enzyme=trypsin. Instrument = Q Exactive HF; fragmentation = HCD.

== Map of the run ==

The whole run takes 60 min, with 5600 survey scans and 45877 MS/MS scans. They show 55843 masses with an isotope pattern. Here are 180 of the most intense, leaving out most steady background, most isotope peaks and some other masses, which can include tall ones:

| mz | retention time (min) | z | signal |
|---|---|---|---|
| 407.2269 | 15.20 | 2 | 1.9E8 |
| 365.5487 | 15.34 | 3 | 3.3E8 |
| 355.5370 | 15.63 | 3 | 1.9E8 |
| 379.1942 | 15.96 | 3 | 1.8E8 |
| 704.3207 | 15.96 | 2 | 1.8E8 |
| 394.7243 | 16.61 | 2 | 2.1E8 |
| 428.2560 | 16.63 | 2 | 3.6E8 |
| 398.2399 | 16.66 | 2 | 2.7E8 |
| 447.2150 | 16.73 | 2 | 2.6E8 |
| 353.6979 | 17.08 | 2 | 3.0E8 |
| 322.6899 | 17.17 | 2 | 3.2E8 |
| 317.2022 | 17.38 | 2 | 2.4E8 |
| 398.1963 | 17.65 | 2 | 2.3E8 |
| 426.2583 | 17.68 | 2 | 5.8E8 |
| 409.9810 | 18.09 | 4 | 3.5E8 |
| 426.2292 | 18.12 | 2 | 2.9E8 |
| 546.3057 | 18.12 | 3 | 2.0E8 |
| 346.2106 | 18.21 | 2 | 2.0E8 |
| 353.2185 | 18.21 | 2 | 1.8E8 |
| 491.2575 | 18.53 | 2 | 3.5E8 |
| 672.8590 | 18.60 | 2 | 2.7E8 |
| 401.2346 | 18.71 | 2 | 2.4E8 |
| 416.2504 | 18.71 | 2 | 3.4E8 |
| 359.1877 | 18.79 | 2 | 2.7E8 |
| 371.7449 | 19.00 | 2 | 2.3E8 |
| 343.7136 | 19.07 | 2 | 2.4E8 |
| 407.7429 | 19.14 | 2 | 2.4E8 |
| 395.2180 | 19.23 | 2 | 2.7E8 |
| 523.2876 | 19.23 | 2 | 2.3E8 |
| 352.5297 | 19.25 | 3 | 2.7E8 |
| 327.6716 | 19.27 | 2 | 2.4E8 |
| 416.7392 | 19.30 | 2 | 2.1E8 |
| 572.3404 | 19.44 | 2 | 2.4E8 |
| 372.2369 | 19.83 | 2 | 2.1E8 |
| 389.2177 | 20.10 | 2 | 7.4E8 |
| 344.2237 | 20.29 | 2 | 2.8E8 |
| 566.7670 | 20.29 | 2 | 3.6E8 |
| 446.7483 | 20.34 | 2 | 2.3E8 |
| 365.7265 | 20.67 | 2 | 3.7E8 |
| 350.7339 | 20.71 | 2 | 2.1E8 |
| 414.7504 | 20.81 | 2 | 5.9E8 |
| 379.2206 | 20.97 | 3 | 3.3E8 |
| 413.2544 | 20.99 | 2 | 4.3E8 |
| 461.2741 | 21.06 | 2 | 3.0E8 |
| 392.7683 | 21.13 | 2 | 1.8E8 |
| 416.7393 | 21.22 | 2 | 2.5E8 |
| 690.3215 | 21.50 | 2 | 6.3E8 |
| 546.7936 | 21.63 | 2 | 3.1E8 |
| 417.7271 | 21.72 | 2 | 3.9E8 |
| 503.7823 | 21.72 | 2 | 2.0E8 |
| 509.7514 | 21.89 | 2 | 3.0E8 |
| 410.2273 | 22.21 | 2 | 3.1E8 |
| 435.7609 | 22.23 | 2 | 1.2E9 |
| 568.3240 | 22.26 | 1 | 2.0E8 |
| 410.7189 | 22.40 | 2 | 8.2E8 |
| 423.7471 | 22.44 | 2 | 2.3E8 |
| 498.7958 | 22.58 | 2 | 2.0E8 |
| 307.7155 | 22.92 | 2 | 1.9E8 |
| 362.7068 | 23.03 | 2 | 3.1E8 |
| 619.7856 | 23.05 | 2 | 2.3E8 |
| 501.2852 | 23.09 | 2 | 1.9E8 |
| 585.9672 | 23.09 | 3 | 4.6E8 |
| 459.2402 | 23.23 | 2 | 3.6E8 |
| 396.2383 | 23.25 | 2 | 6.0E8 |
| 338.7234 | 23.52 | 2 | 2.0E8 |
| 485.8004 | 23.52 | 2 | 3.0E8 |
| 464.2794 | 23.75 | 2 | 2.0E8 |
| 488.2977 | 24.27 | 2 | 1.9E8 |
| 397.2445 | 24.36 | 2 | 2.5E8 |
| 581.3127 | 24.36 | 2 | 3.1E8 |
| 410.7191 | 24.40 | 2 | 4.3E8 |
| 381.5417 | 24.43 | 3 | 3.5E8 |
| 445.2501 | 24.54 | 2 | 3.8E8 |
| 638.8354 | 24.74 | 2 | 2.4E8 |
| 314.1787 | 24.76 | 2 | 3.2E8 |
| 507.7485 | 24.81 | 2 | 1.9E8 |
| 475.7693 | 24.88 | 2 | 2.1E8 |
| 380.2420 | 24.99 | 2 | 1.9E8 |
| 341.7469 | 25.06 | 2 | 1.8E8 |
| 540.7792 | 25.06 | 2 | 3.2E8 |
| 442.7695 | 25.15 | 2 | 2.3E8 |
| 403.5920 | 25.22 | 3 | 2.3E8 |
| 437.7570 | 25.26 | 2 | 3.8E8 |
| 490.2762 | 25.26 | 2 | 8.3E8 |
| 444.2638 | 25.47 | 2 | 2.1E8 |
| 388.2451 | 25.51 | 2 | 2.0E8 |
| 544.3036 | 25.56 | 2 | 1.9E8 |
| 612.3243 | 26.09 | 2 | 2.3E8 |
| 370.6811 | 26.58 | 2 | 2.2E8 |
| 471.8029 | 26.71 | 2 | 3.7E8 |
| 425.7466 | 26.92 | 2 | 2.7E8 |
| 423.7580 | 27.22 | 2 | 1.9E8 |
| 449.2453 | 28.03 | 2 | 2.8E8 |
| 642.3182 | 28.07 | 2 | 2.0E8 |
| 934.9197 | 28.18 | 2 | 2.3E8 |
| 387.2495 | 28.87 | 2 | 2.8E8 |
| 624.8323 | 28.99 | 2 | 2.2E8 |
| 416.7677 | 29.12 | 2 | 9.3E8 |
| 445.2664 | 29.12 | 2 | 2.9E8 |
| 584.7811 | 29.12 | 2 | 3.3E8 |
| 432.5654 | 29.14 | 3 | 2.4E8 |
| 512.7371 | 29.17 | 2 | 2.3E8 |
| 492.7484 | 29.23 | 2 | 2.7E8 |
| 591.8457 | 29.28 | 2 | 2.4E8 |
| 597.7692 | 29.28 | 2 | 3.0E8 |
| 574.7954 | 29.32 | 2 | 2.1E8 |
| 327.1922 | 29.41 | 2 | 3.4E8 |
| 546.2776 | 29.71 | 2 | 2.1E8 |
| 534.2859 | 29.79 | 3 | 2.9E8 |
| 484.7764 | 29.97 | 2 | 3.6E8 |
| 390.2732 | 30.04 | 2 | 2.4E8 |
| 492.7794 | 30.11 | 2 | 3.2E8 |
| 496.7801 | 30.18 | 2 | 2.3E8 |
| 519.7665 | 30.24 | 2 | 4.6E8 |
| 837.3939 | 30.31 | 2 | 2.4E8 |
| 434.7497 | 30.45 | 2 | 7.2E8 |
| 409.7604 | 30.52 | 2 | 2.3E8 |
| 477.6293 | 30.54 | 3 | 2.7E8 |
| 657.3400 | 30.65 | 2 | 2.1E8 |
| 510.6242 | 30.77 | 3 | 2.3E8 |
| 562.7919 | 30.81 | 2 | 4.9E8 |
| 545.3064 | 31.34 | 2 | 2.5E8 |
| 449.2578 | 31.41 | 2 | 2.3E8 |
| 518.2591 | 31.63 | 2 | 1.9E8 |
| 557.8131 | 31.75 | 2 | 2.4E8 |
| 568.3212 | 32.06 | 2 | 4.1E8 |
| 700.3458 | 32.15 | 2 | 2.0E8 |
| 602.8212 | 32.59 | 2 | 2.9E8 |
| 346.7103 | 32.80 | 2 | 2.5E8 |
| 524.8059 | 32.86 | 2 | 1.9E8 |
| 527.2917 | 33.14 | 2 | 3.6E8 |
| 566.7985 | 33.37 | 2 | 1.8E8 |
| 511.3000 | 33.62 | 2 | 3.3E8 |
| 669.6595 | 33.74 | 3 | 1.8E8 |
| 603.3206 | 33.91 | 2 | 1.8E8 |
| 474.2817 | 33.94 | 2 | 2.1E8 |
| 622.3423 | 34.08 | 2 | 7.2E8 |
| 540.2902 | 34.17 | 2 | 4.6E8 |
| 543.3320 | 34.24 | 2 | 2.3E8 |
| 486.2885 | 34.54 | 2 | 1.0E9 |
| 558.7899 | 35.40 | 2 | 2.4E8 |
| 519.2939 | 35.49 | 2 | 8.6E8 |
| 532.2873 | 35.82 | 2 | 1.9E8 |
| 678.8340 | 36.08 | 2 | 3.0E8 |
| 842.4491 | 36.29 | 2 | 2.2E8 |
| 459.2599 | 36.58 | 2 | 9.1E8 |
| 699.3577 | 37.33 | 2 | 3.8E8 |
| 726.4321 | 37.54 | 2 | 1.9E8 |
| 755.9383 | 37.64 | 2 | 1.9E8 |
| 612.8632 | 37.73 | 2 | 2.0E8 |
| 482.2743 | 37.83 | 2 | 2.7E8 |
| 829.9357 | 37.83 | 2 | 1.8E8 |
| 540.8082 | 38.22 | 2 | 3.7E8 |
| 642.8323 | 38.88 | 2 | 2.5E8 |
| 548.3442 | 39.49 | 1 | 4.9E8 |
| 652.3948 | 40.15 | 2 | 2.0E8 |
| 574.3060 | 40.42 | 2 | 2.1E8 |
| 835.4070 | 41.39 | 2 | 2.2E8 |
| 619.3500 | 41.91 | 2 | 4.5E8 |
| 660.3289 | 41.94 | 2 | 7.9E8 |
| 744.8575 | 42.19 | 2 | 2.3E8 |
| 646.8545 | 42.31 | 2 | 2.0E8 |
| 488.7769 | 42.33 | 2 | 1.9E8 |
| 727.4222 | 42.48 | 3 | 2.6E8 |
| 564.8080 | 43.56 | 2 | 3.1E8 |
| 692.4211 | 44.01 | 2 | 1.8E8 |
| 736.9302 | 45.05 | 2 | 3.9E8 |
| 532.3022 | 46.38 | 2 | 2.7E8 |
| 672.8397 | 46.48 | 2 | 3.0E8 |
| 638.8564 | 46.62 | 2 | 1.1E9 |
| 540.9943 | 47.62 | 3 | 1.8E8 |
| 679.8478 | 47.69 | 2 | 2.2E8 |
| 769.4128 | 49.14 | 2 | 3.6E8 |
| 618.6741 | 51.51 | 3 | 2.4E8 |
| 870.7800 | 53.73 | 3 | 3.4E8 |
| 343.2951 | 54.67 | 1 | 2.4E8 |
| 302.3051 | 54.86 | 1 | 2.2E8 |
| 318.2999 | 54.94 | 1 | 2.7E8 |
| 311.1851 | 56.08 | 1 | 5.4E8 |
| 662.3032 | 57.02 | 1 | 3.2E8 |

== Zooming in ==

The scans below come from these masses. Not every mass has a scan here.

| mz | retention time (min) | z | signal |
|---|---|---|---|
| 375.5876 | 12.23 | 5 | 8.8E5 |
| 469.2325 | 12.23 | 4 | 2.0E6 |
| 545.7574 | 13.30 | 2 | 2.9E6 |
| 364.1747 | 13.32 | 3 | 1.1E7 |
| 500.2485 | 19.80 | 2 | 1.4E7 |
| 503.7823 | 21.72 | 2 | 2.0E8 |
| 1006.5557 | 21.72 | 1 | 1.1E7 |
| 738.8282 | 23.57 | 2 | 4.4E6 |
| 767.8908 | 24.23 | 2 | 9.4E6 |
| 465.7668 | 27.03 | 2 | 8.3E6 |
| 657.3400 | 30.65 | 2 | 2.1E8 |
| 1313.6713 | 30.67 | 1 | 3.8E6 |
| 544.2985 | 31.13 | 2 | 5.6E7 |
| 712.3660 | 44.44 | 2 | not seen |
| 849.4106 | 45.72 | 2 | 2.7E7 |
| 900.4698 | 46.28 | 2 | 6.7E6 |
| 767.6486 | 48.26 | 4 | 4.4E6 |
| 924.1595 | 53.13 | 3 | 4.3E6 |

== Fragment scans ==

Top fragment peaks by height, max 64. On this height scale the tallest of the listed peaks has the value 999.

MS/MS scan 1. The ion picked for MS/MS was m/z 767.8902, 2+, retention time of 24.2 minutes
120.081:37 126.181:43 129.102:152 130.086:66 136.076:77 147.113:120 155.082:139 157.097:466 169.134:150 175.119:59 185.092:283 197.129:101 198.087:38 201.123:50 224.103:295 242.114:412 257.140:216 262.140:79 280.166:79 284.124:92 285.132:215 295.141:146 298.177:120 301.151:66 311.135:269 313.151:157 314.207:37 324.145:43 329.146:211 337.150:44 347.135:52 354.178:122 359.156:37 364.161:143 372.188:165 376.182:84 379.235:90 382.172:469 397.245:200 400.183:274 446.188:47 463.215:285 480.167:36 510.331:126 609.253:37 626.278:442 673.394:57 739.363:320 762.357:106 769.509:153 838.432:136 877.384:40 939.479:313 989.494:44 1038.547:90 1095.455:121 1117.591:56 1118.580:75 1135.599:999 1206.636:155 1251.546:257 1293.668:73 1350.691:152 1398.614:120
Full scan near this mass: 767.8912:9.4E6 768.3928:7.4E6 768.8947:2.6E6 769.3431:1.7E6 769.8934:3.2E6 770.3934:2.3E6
Best hit: SPGSAPVTVIYSNDK (0.99)
Annotation:
129.102 y1-H2O
130.086 y1-NH3
136.076 imm. Y
147.113 y1
155.082 internal-PG
157.097 a2
169.134 internal-PV-CO
185.092 b2
197.129 internal-PV
201.123 internal-VT
224.103 b3-H2O
242.114 b3
262.140 y2
280.166 internal-PVT-H2O
298.177 internal-PVT
301.151 a4
311.135 b4-H2O
313.151 internal-PGSA
314.207 internal-TVI
329.146 b4
359.156 y3-NH3
372.188 a5
376.182 y3
382.172 b5-H2O
397.245 internal-PVTV
400.183 b5
446.188 y4-NH3
463.215 y4
510.331 internal-PVTVI
609.253 y5-NH3
626.278 y5
673.394 internal-PVTVIY
739.363 y6
838.432 y7
939.479 y8
1038.547 y9
1117.591 y10-H2O
1118.580 y10-NH3
1135.599 y10
1206.636 y11
1293.668 y12
1350.691 y13

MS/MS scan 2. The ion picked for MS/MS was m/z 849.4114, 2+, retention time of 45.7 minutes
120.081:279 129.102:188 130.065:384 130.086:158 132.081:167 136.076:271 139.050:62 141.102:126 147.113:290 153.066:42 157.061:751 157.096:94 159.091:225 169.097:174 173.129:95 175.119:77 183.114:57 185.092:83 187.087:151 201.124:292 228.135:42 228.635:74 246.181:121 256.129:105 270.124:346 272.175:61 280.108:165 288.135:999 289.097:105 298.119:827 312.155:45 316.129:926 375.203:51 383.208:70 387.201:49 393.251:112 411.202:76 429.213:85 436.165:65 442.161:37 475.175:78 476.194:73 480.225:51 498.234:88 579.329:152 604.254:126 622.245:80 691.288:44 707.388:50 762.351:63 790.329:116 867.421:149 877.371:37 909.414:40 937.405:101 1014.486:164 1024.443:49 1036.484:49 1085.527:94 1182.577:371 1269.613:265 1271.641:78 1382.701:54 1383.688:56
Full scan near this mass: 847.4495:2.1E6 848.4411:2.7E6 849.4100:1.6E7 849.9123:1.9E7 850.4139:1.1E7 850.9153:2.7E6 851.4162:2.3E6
Best hit: EWISPAFC(cam)QWFVK (0.99)
Annotation:
120.081 imm. F
129.102 y1-H2O
130.086 y1-NH3
141.102 internal-PA-CO
147.113 y1
157.096 internal-SP-CO
159.091 imm. W
169.097 internal-PA
173.129 internal-IS-CO
183.114 internal-IS-H2O
185.092 internal-SP
201.124 internal-IS
246.181 y2
256.129 internal-SPA
288.135 a2
289.097 internal-C(cam)Q
298.119 b2-H2O
316.129 b2
387.201 internal-WIS
393.251 y3
411.202 b3-H2O
429.213 b3
436.165 internal-FC(cam)Q
475.175 internal-C(cam)QW
476.194 internal-PAFC(cam)
498.234 b4-H2O
579.329 y4
604.254 internal-PAFC(cam)Q
622.245 internal-FC(cam)QW
707.388 y5
867.421 y6
1014.486 y7
1085.527 y8
1182.577 y9
1269.613 y10
1382.701 y11

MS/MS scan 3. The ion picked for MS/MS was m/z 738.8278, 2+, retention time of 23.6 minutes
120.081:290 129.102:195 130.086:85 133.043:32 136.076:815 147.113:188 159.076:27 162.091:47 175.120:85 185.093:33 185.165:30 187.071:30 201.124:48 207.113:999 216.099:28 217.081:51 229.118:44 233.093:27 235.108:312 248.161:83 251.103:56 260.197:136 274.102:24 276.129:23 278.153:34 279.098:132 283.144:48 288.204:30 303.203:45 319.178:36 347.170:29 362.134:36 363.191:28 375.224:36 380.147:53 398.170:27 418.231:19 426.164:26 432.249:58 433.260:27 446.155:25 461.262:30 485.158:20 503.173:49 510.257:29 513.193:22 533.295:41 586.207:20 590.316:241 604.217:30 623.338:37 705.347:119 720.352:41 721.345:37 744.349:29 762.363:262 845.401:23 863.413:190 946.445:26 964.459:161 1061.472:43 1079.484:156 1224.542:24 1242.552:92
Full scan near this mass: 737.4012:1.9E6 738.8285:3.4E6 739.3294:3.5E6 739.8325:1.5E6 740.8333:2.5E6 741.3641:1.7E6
Best hit: SFYDTTGN(deam)GTGDLK (0.99)
Annotation:
120.081 imm. F
129.102 y1-H2O
130.086 y1-NH3
136.076 imm. Y
147.113 y1
159.076 internal-TG
201.124 internal-DL-CO
207.113 a2
216.099 internal-GTG
217.081 internal-DT
229.118 internal-DL
235.108 b2
251.103 internal-YD-CO
260.197 y2
274.102 internal-TGN(deam)
279.098 internal-YD
362.134 internal-YDT-H2O
375.224 y3
380.147 internal-YDT
398.170 b3
426.164 internal-FYD
432.249 y4
513.193 b4
533.295 y5
590.316 y6
705.347 y7
744.349 y8-H2O
762.363 y8
845.401 y9-H2O
863.413 y9
946.445 y10-H2O
964.459 y10
1061.472 y11-H2O
1079.484 y11
1224.542 y12-H2O
1242.552 y12

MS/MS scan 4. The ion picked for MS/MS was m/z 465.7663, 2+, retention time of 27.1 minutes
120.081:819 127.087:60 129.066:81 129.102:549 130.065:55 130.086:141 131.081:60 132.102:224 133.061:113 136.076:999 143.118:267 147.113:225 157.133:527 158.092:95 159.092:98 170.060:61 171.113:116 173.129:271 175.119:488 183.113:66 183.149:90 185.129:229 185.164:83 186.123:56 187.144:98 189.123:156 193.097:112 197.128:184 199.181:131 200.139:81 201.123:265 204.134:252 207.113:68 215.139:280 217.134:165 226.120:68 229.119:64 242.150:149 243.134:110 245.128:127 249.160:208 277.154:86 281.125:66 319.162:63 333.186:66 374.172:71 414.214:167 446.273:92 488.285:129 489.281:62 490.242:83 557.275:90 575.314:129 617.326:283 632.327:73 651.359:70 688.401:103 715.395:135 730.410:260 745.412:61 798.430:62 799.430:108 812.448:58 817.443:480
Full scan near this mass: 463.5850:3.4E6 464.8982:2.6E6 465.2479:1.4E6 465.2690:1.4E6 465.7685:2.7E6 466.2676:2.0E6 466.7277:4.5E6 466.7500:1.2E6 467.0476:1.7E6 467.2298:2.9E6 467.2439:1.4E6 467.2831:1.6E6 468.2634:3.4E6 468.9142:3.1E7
Best hit: ISIEEAIR (0.99)
Annotation:
158.092 y1-NH3
173.129 a2
175.119 y1
183.113 b2-H2O
201.123 b2
488.285 y4
617.326 y5
730.410 y6
799.430 y7-H2O
817.443 y7

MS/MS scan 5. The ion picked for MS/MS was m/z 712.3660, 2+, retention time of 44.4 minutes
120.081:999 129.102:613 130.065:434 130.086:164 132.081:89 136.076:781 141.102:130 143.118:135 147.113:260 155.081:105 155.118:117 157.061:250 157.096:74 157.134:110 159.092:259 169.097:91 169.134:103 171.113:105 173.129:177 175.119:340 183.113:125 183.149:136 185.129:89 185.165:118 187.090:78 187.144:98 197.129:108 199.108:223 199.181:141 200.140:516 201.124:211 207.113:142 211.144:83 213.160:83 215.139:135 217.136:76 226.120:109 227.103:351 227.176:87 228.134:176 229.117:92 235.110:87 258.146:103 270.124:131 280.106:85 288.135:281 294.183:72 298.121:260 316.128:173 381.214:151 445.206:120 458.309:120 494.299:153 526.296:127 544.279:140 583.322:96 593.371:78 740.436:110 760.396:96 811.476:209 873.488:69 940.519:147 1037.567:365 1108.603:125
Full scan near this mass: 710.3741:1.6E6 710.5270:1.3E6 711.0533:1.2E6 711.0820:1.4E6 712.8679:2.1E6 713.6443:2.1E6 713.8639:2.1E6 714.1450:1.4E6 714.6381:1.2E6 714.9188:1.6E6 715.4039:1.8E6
Best hit: EWAPEAFVISFK (0.99)
Annotation:
120.081 imm. F
129.102 y1-H2O
130.086 y1-NH3
147.113 y1
159.092 imm. W
288.135 a2
294.183 y2
298.121 b2-H2O
316.128 b2
381.214 y3
445.206 internal-PEAF
494.299 y4
544.279 internal-PEAFV
593.371 y5
740.436 y6
811.476 y7
940.519 y8
1037.567 y9
1108.603 y10

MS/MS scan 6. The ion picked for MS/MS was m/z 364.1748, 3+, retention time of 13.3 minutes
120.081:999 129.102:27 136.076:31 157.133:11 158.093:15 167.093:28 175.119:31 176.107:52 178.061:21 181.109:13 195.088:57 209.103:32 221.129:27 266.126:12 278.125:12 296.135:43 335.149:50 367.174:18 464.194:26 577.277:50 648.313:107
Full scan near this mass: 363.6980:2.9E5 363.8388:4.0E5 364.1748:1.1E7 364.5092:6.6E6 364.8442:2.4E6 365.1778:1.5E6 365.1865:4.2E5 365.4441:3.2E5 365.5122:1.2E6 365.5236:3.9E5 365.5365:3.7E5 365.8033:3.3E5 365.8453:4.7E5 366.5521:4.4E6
Best hit: FTGHAIEC(cam)R (0.99)
Annotation:
120.081 imm. F
158.093 y1-NH3
167.093 internal-GH-CO
175.119 y1
181.109 internal-HA-CO
195.088 internal-GH
209.103 internal-HA
221.129 a2
266.126 internal-GHA
278.125 internal-TGH-H2O
296.135 internal-TGH
335.149 y2
367.174 internal-TGHA
464.194 y3
577.277 y4
648.313 y5

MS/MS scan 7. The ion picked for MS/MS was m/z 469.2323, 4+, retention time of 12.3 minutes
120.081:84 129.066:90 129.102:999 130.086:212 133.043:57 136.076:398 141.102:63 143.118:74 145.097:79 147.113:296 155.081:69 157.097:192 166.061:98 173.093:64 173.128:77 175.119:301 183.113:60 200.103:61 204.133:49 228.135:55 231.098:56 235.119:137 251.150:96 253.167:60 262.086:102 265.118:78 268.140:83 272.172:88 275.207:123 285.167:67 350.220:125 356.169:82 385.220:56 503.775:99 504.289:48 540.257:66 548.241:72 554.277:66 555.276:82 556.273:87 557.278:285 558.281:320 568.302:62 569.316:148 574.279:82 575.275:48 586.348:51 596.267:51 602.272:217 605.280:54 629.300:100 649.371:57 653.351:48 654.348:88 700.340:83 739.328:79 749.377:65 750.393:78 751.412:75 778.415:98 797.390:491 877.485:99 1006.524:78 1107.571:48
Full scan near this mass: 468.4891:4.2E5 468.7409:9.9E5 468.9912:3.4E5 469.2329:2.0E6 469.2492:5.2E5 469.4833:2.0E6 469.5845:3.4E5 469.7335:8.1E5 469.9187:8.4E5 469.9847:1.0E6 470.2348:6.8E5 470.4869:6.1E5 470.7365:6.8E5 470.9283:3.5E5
Best hit: IRDC(cam)GHEYGTVTGRPR (0.90)
Annotation:
133.043 imm. C(cam)
136.076 imm. Y
175.119 y1
253.167 b2-NH3
272.172 y2
385.220 b3
503.775 y9 2+
568.302 y10 2+
569.316 y5-NH3
574.279 a5
586.348 y5
602.272 b5
739.328 b6

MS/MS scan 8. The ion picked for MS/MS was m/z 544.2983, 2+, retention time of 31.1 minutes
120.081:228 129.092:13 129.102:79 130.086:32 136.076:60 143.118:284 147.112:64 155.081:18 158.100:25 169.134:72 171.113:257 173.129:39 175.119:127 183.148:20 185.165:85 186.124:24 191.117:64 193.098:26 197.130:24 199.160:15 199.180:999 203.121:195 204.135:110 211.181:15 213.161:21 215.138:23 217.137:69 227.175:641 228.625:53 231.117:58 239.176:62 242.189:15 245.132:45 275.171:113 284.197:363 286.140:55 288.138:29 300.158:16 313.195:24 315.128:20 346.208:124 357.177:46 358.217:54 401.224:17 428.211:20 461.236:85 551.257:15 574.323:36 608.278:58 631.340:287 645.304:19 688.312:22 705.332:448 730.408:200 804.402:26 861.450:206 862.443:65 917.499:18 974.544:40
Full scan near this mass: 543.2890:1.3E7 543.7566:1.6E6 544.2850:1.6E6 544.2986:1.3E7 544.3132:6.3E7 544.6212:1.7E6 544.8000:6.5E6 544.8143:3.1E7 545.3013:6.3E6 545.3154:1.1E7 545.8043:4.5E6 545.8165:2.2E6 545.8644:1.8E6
Best hit: GILVPGGFGDR (0.99)
Annotation:
120.081 imm. F
143.118 a2
171.113 b2
175.119 y1
284.197 b3
551.257 y5
608.278 y6
705.332 y7
804.402 y8

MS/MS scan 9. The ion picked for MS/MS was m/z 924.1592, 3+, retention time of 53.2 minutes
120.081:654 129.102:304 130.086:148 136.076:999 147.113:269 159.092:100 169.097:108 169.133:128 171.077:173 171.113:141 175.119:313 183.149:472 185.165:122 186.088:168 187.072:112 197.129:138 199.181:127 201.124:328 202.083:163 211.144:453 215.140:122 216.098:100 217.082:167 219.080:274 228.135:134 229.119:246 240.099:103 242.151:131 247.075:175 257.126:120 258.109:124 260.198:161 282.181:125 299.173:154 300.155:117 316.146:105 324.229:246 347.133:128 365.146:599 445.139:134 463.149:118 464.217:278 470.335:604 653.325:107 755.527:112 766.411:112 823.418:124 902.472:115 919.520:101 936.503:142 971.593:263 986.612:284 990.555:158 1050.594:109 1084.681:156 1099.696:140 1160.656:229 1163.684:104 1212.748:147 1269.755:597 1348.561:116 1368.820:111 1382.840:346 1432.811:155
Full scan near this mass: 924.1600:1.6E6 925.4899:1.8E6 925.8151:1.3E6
Best hit: LSDHTVLFQGAGEAALGIANLIVMAMK (0.90)
Annotation:
120.081 imm. F
129.102 y1-H2O
130.086 y1-NH3
147.113 y1
201.124 b2
316.146 b3
653.325 b6
766.411 b7
919.520 y8
990.555 y9
1160.656 y11

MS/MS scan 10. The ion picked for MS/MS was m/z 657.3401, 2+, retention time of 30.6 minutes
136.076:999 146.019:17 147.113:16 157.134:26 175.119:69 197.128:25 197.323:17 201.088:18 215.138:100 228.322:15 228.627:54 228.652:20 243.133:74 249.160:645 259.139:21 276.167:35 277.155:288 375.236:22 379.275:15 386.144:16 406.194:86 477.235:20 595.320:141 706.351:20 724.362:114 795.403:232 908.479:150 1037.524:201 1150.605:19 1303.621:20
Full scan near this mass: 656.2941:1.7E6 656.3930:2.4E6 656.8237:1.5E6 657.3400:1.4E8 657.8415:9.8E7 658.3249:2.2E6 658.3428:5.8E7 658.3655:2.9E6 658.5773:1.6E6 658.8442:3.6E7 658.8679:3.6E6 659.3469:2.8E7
Best hit: YLELAEGYVTR (0.99)
Annotation:
136.076 imm. Y
175.119 y1
201.088 internal-AE
215.138 internal-LE-CO
243.133 internal-LE
249.160 a2
259.139 y2-NH3
276.167 y2
277.155 b2
375.236 y3
406.194 b3
595.320 y5
706.351 y6-H2O
724.362 y6
795.403 y7
908.479 y8
1037.524 y9
1150.605 y10

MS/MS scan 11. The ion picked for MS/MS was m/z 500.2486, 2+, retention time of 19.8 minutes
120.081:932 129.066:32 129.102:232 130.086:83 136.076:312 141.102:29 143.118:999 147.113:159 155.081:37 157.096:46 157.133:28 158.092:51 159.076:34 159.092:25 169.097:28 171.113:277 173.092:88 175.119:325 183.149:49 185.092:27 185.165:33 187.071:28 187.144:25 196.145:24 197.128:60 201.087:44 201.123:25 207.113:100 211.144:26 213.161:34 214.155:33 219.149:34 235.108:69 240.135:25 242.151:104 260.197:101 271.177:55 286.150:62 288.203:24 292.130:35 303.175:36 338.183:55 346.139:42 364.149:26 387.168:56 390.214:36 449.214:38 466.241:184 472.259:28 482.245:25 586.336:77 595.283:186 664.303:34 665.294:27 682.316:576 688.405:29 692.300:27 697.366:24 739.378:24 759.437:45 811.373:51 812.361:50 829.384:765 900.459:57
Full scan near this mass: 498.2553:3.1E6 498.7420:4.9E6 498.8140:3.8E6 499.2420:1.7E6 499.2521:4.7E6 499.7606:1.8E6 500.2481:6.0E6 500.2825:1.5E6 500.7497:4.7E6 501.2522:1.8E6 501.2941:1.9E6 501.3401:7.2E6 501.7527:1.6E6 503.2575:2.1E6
Best hit: AVFSEYQR (0.99)
Annotation:
120.081 imm. F
136.076 imm. Y
143.118 a2
158.092 y1-NH3
171.113 b2
175.119 y1
207.113 internal-FS-CO
235.108 internal-FS
286.150 y2-NH3
292.130 internal-YQ
303.175 y2
346.139 internal-FSE-H2O
364.149 internal-FSE
449.214 y3-NH3
466.241 y3
595.283 y4
664.303 y5-H2O
665.294 y5-NH3
682.316 y5
811.373 y6-H2O
812.361 y6-NH3
829.384 y6

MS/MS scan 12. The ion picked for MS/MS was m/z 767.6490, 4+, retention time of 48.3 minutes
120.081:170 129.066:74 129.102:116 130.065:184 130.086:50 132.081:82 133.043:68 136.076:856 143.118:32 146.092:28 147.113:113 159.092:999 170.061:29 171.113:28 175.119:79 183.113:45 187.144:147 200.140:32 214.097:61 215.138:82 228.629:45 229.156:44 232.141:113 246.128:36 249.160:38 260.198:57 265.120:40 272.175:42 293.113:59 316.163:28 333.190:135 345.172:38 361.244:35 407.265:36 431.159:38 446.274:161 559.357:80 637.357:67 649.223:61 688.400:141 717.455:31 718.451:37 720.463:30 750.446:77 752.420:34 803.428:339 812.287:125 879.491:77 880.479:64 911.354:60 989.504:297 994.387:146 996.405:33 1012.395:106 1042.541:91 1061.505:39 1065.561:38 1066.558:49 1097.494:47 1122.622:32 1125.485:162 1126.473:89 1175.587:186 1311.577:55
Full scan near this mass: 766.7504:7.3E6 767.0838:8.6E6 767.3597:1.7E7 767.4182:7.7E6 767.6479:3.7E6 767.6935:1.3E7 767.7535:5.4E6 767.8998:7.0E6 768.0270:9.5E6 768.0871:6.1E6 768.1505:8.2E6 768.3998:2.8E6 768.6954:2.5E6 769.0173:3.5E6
Best hit: KAGQPTILFAGHNIGEDYLYELTEFLK (0.90)
Annotation:
120.081 b3-H2O 2+
129.102 y1-H2O
130.086 y1-NH3
136.076 imm. Y
147.113 y1
183.113 b2-NH3
200.140 b2
260.198 y2
407.265 y3
637.357 y5
750.446 y6
879.491 y7
1042.541 y8
Another precursor seems to contribute: M(ox)DRDDYVTIWWDEILTGR/3 at m/z 767.36, with y1 175.119, y2 232.141, y3 333.190, y4 446.274, y5 559.357, b5 649.223, y6 688.400, y7 803.428, b6 812.287, b7 911.354, y8 989.504, b9 1125.485, y9 1175.587, b10 1311.577

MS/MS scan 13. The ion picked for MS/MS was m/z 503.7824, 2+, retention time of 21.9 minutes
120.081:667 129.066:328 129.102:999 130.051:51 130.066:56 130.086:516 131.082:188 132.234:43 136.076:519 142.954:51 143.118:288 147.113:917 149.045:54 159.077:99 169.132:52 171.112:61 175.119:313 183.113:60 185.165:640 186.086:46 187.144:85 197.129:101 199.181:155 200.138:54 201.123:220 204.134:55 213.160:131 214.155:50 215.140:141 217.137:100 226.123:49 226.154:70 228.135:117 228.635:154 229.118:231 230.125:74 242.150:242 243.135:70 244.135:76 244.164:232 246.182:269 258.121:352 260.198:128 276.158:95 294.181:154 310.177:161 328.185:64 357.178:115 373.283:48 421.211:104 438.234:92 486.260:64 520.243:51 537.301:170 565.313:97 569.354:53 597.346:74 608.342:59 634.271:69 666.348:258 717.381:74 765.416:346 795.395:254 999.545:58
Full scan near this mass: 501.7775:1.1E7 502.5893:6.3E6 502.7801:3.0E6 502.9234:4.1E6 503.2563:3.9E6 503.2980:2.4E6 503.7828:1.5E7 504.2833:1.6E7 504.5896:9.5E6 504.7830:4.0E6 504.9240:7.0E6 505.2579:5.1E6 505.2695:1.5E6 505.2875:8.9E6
Best hit: AGIVEVQYK (0.98)
Annotation:
129.066 b2
129.102 y1-H2O
130.086 y1-NH3
136.076 imm. Y
147.113 y1
214.155 a3
242.150 b3
310.177 y2
328.185 internal-VEV
357.178 internal-EVQ
421.211 y3-NH3
438.234 y3
520.243 internal-EVQY
537.301 y4
666.348 y5
765.416 y6

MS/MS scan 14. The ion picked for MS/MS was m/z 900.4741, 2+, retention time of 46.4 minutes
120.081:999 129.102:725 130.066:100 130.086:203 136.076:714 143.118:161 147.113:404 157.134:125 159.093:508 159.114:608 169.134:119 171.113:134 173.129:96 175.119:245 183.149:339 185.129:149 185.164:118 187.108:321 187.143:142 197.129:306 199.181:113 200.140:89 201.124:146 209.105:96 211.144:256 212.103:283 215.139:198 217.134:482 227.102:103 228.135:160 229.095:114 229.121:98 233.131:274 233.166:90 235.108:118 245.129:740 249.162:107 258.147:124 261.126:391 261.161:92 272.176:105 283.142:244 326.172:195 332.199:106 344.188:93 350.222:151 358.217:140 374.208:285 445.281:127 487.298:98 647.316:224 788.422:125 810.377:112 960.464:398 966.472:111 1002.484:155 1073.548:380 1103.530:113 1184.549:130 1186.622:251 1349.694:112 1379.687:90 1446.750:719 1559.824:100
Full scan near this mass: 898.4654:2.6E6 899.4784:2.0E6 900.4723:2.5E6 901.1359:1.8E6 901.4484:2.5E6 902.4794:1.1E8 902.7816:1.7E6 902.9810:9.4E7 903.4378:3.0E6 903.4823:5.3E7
Best hit: NPAIILADGVIGQMMEK (0.45); else something unlisted (0.55)
Annotation:
129.102 y1-H2O
130.086 y1-NH3
147.113 y1
212.103 b2
258.147 y2-H2O
283.142 b3

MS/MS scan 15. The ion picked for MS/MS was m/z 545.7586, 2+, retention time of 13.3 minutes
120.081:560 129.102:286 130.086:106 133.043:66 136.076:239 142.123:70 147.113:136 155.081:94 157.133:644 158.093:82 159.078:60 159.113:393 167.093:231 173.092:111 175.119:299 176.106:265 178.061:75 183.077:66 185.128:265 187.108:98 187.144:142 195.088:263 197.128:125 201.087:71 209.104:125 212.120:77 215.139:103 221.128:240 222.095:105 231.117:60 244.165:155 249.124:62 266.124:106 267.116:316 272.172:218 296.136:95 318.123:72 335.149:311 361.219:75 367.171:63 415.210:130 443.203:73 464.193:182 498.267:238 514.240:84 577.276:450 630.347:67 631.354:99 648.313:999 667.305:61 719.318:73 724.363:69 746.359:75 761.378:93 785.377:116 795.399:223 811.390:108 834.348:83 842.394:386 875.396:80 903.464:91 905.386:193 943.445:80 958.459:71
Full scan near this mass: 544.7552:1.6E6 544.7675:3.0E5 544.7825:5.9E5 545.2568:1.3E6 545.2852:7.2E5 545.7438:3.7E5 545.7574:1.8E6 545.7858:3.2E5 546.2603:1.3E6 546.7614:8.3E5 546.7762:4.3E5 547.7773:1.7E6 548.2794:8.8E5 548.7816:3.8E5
Same neutral mass as scan 6, at another charge and at about the same time. Shared peaks include that scan's y1, y2, y3, y4 and y5.
Best hit: FTGHAIEC(cam)R (0.99)
Annotation:
120.081 imm. F
133.043 imm. C(cam)
158.093 y1-NH3
175.119 y1
221.128 a2
249.124 b2
266.124 internal-GHA
296.136 internal-TGH
318.123 y2-NH3
335.149 y2
367.171 internal-TGHA
415.210 a4
443.203 b4
464.193 y3
514.240 b5
577.276 y4
648.313 y5
785.377 y6
842.394 y7
943.445 y8

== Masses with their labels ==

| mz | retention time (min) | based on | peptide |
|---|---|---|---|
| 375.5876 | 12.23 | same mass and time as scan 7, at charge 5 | IRDC(cam)GHEYGTVTGRPR |
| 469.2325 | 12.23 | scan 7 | IRDC(cam)GHEYGTVTGRPR |
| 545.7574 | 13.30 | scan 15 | FTGHAIEC(cam)R |
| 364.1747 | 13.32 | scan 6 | FTGHAIEC(cam)R |
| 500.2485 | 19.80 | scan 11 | AVFSEYQR |
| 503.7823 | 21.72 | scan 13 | AGIVEVQYK |
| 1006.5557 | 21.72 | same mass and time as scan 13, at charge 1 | AGIVEVQYK |
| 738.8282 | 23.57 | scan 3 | SFYDTTGN(deam)GTGDLK |
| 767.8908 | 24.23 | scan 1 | SPGSAPVTVIYSNDK |
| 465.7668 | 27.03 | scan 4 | ISIEEAIR |
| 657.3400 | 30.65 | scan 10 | YLELAEGYVTR |
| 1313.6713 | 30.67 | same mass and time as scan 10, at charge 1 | YLELAEGYVTR |
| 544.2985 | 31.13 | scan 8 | GILVPGGFGDR |
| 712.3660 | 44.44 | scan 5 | EWAPEAFVISFK |
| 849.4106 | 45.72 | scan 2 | EWISPAFC(cam)QWFVK |
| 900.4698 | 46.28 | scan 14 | NPAIILADGVIGQMMEK (only a guess) |
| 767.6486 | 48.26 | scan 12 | KAGQPTILFAGHNIGEDYLYELTEFLK |
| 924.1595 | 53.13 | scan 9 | LSDHTVLFQGAGEAALGIANLIVMAMK |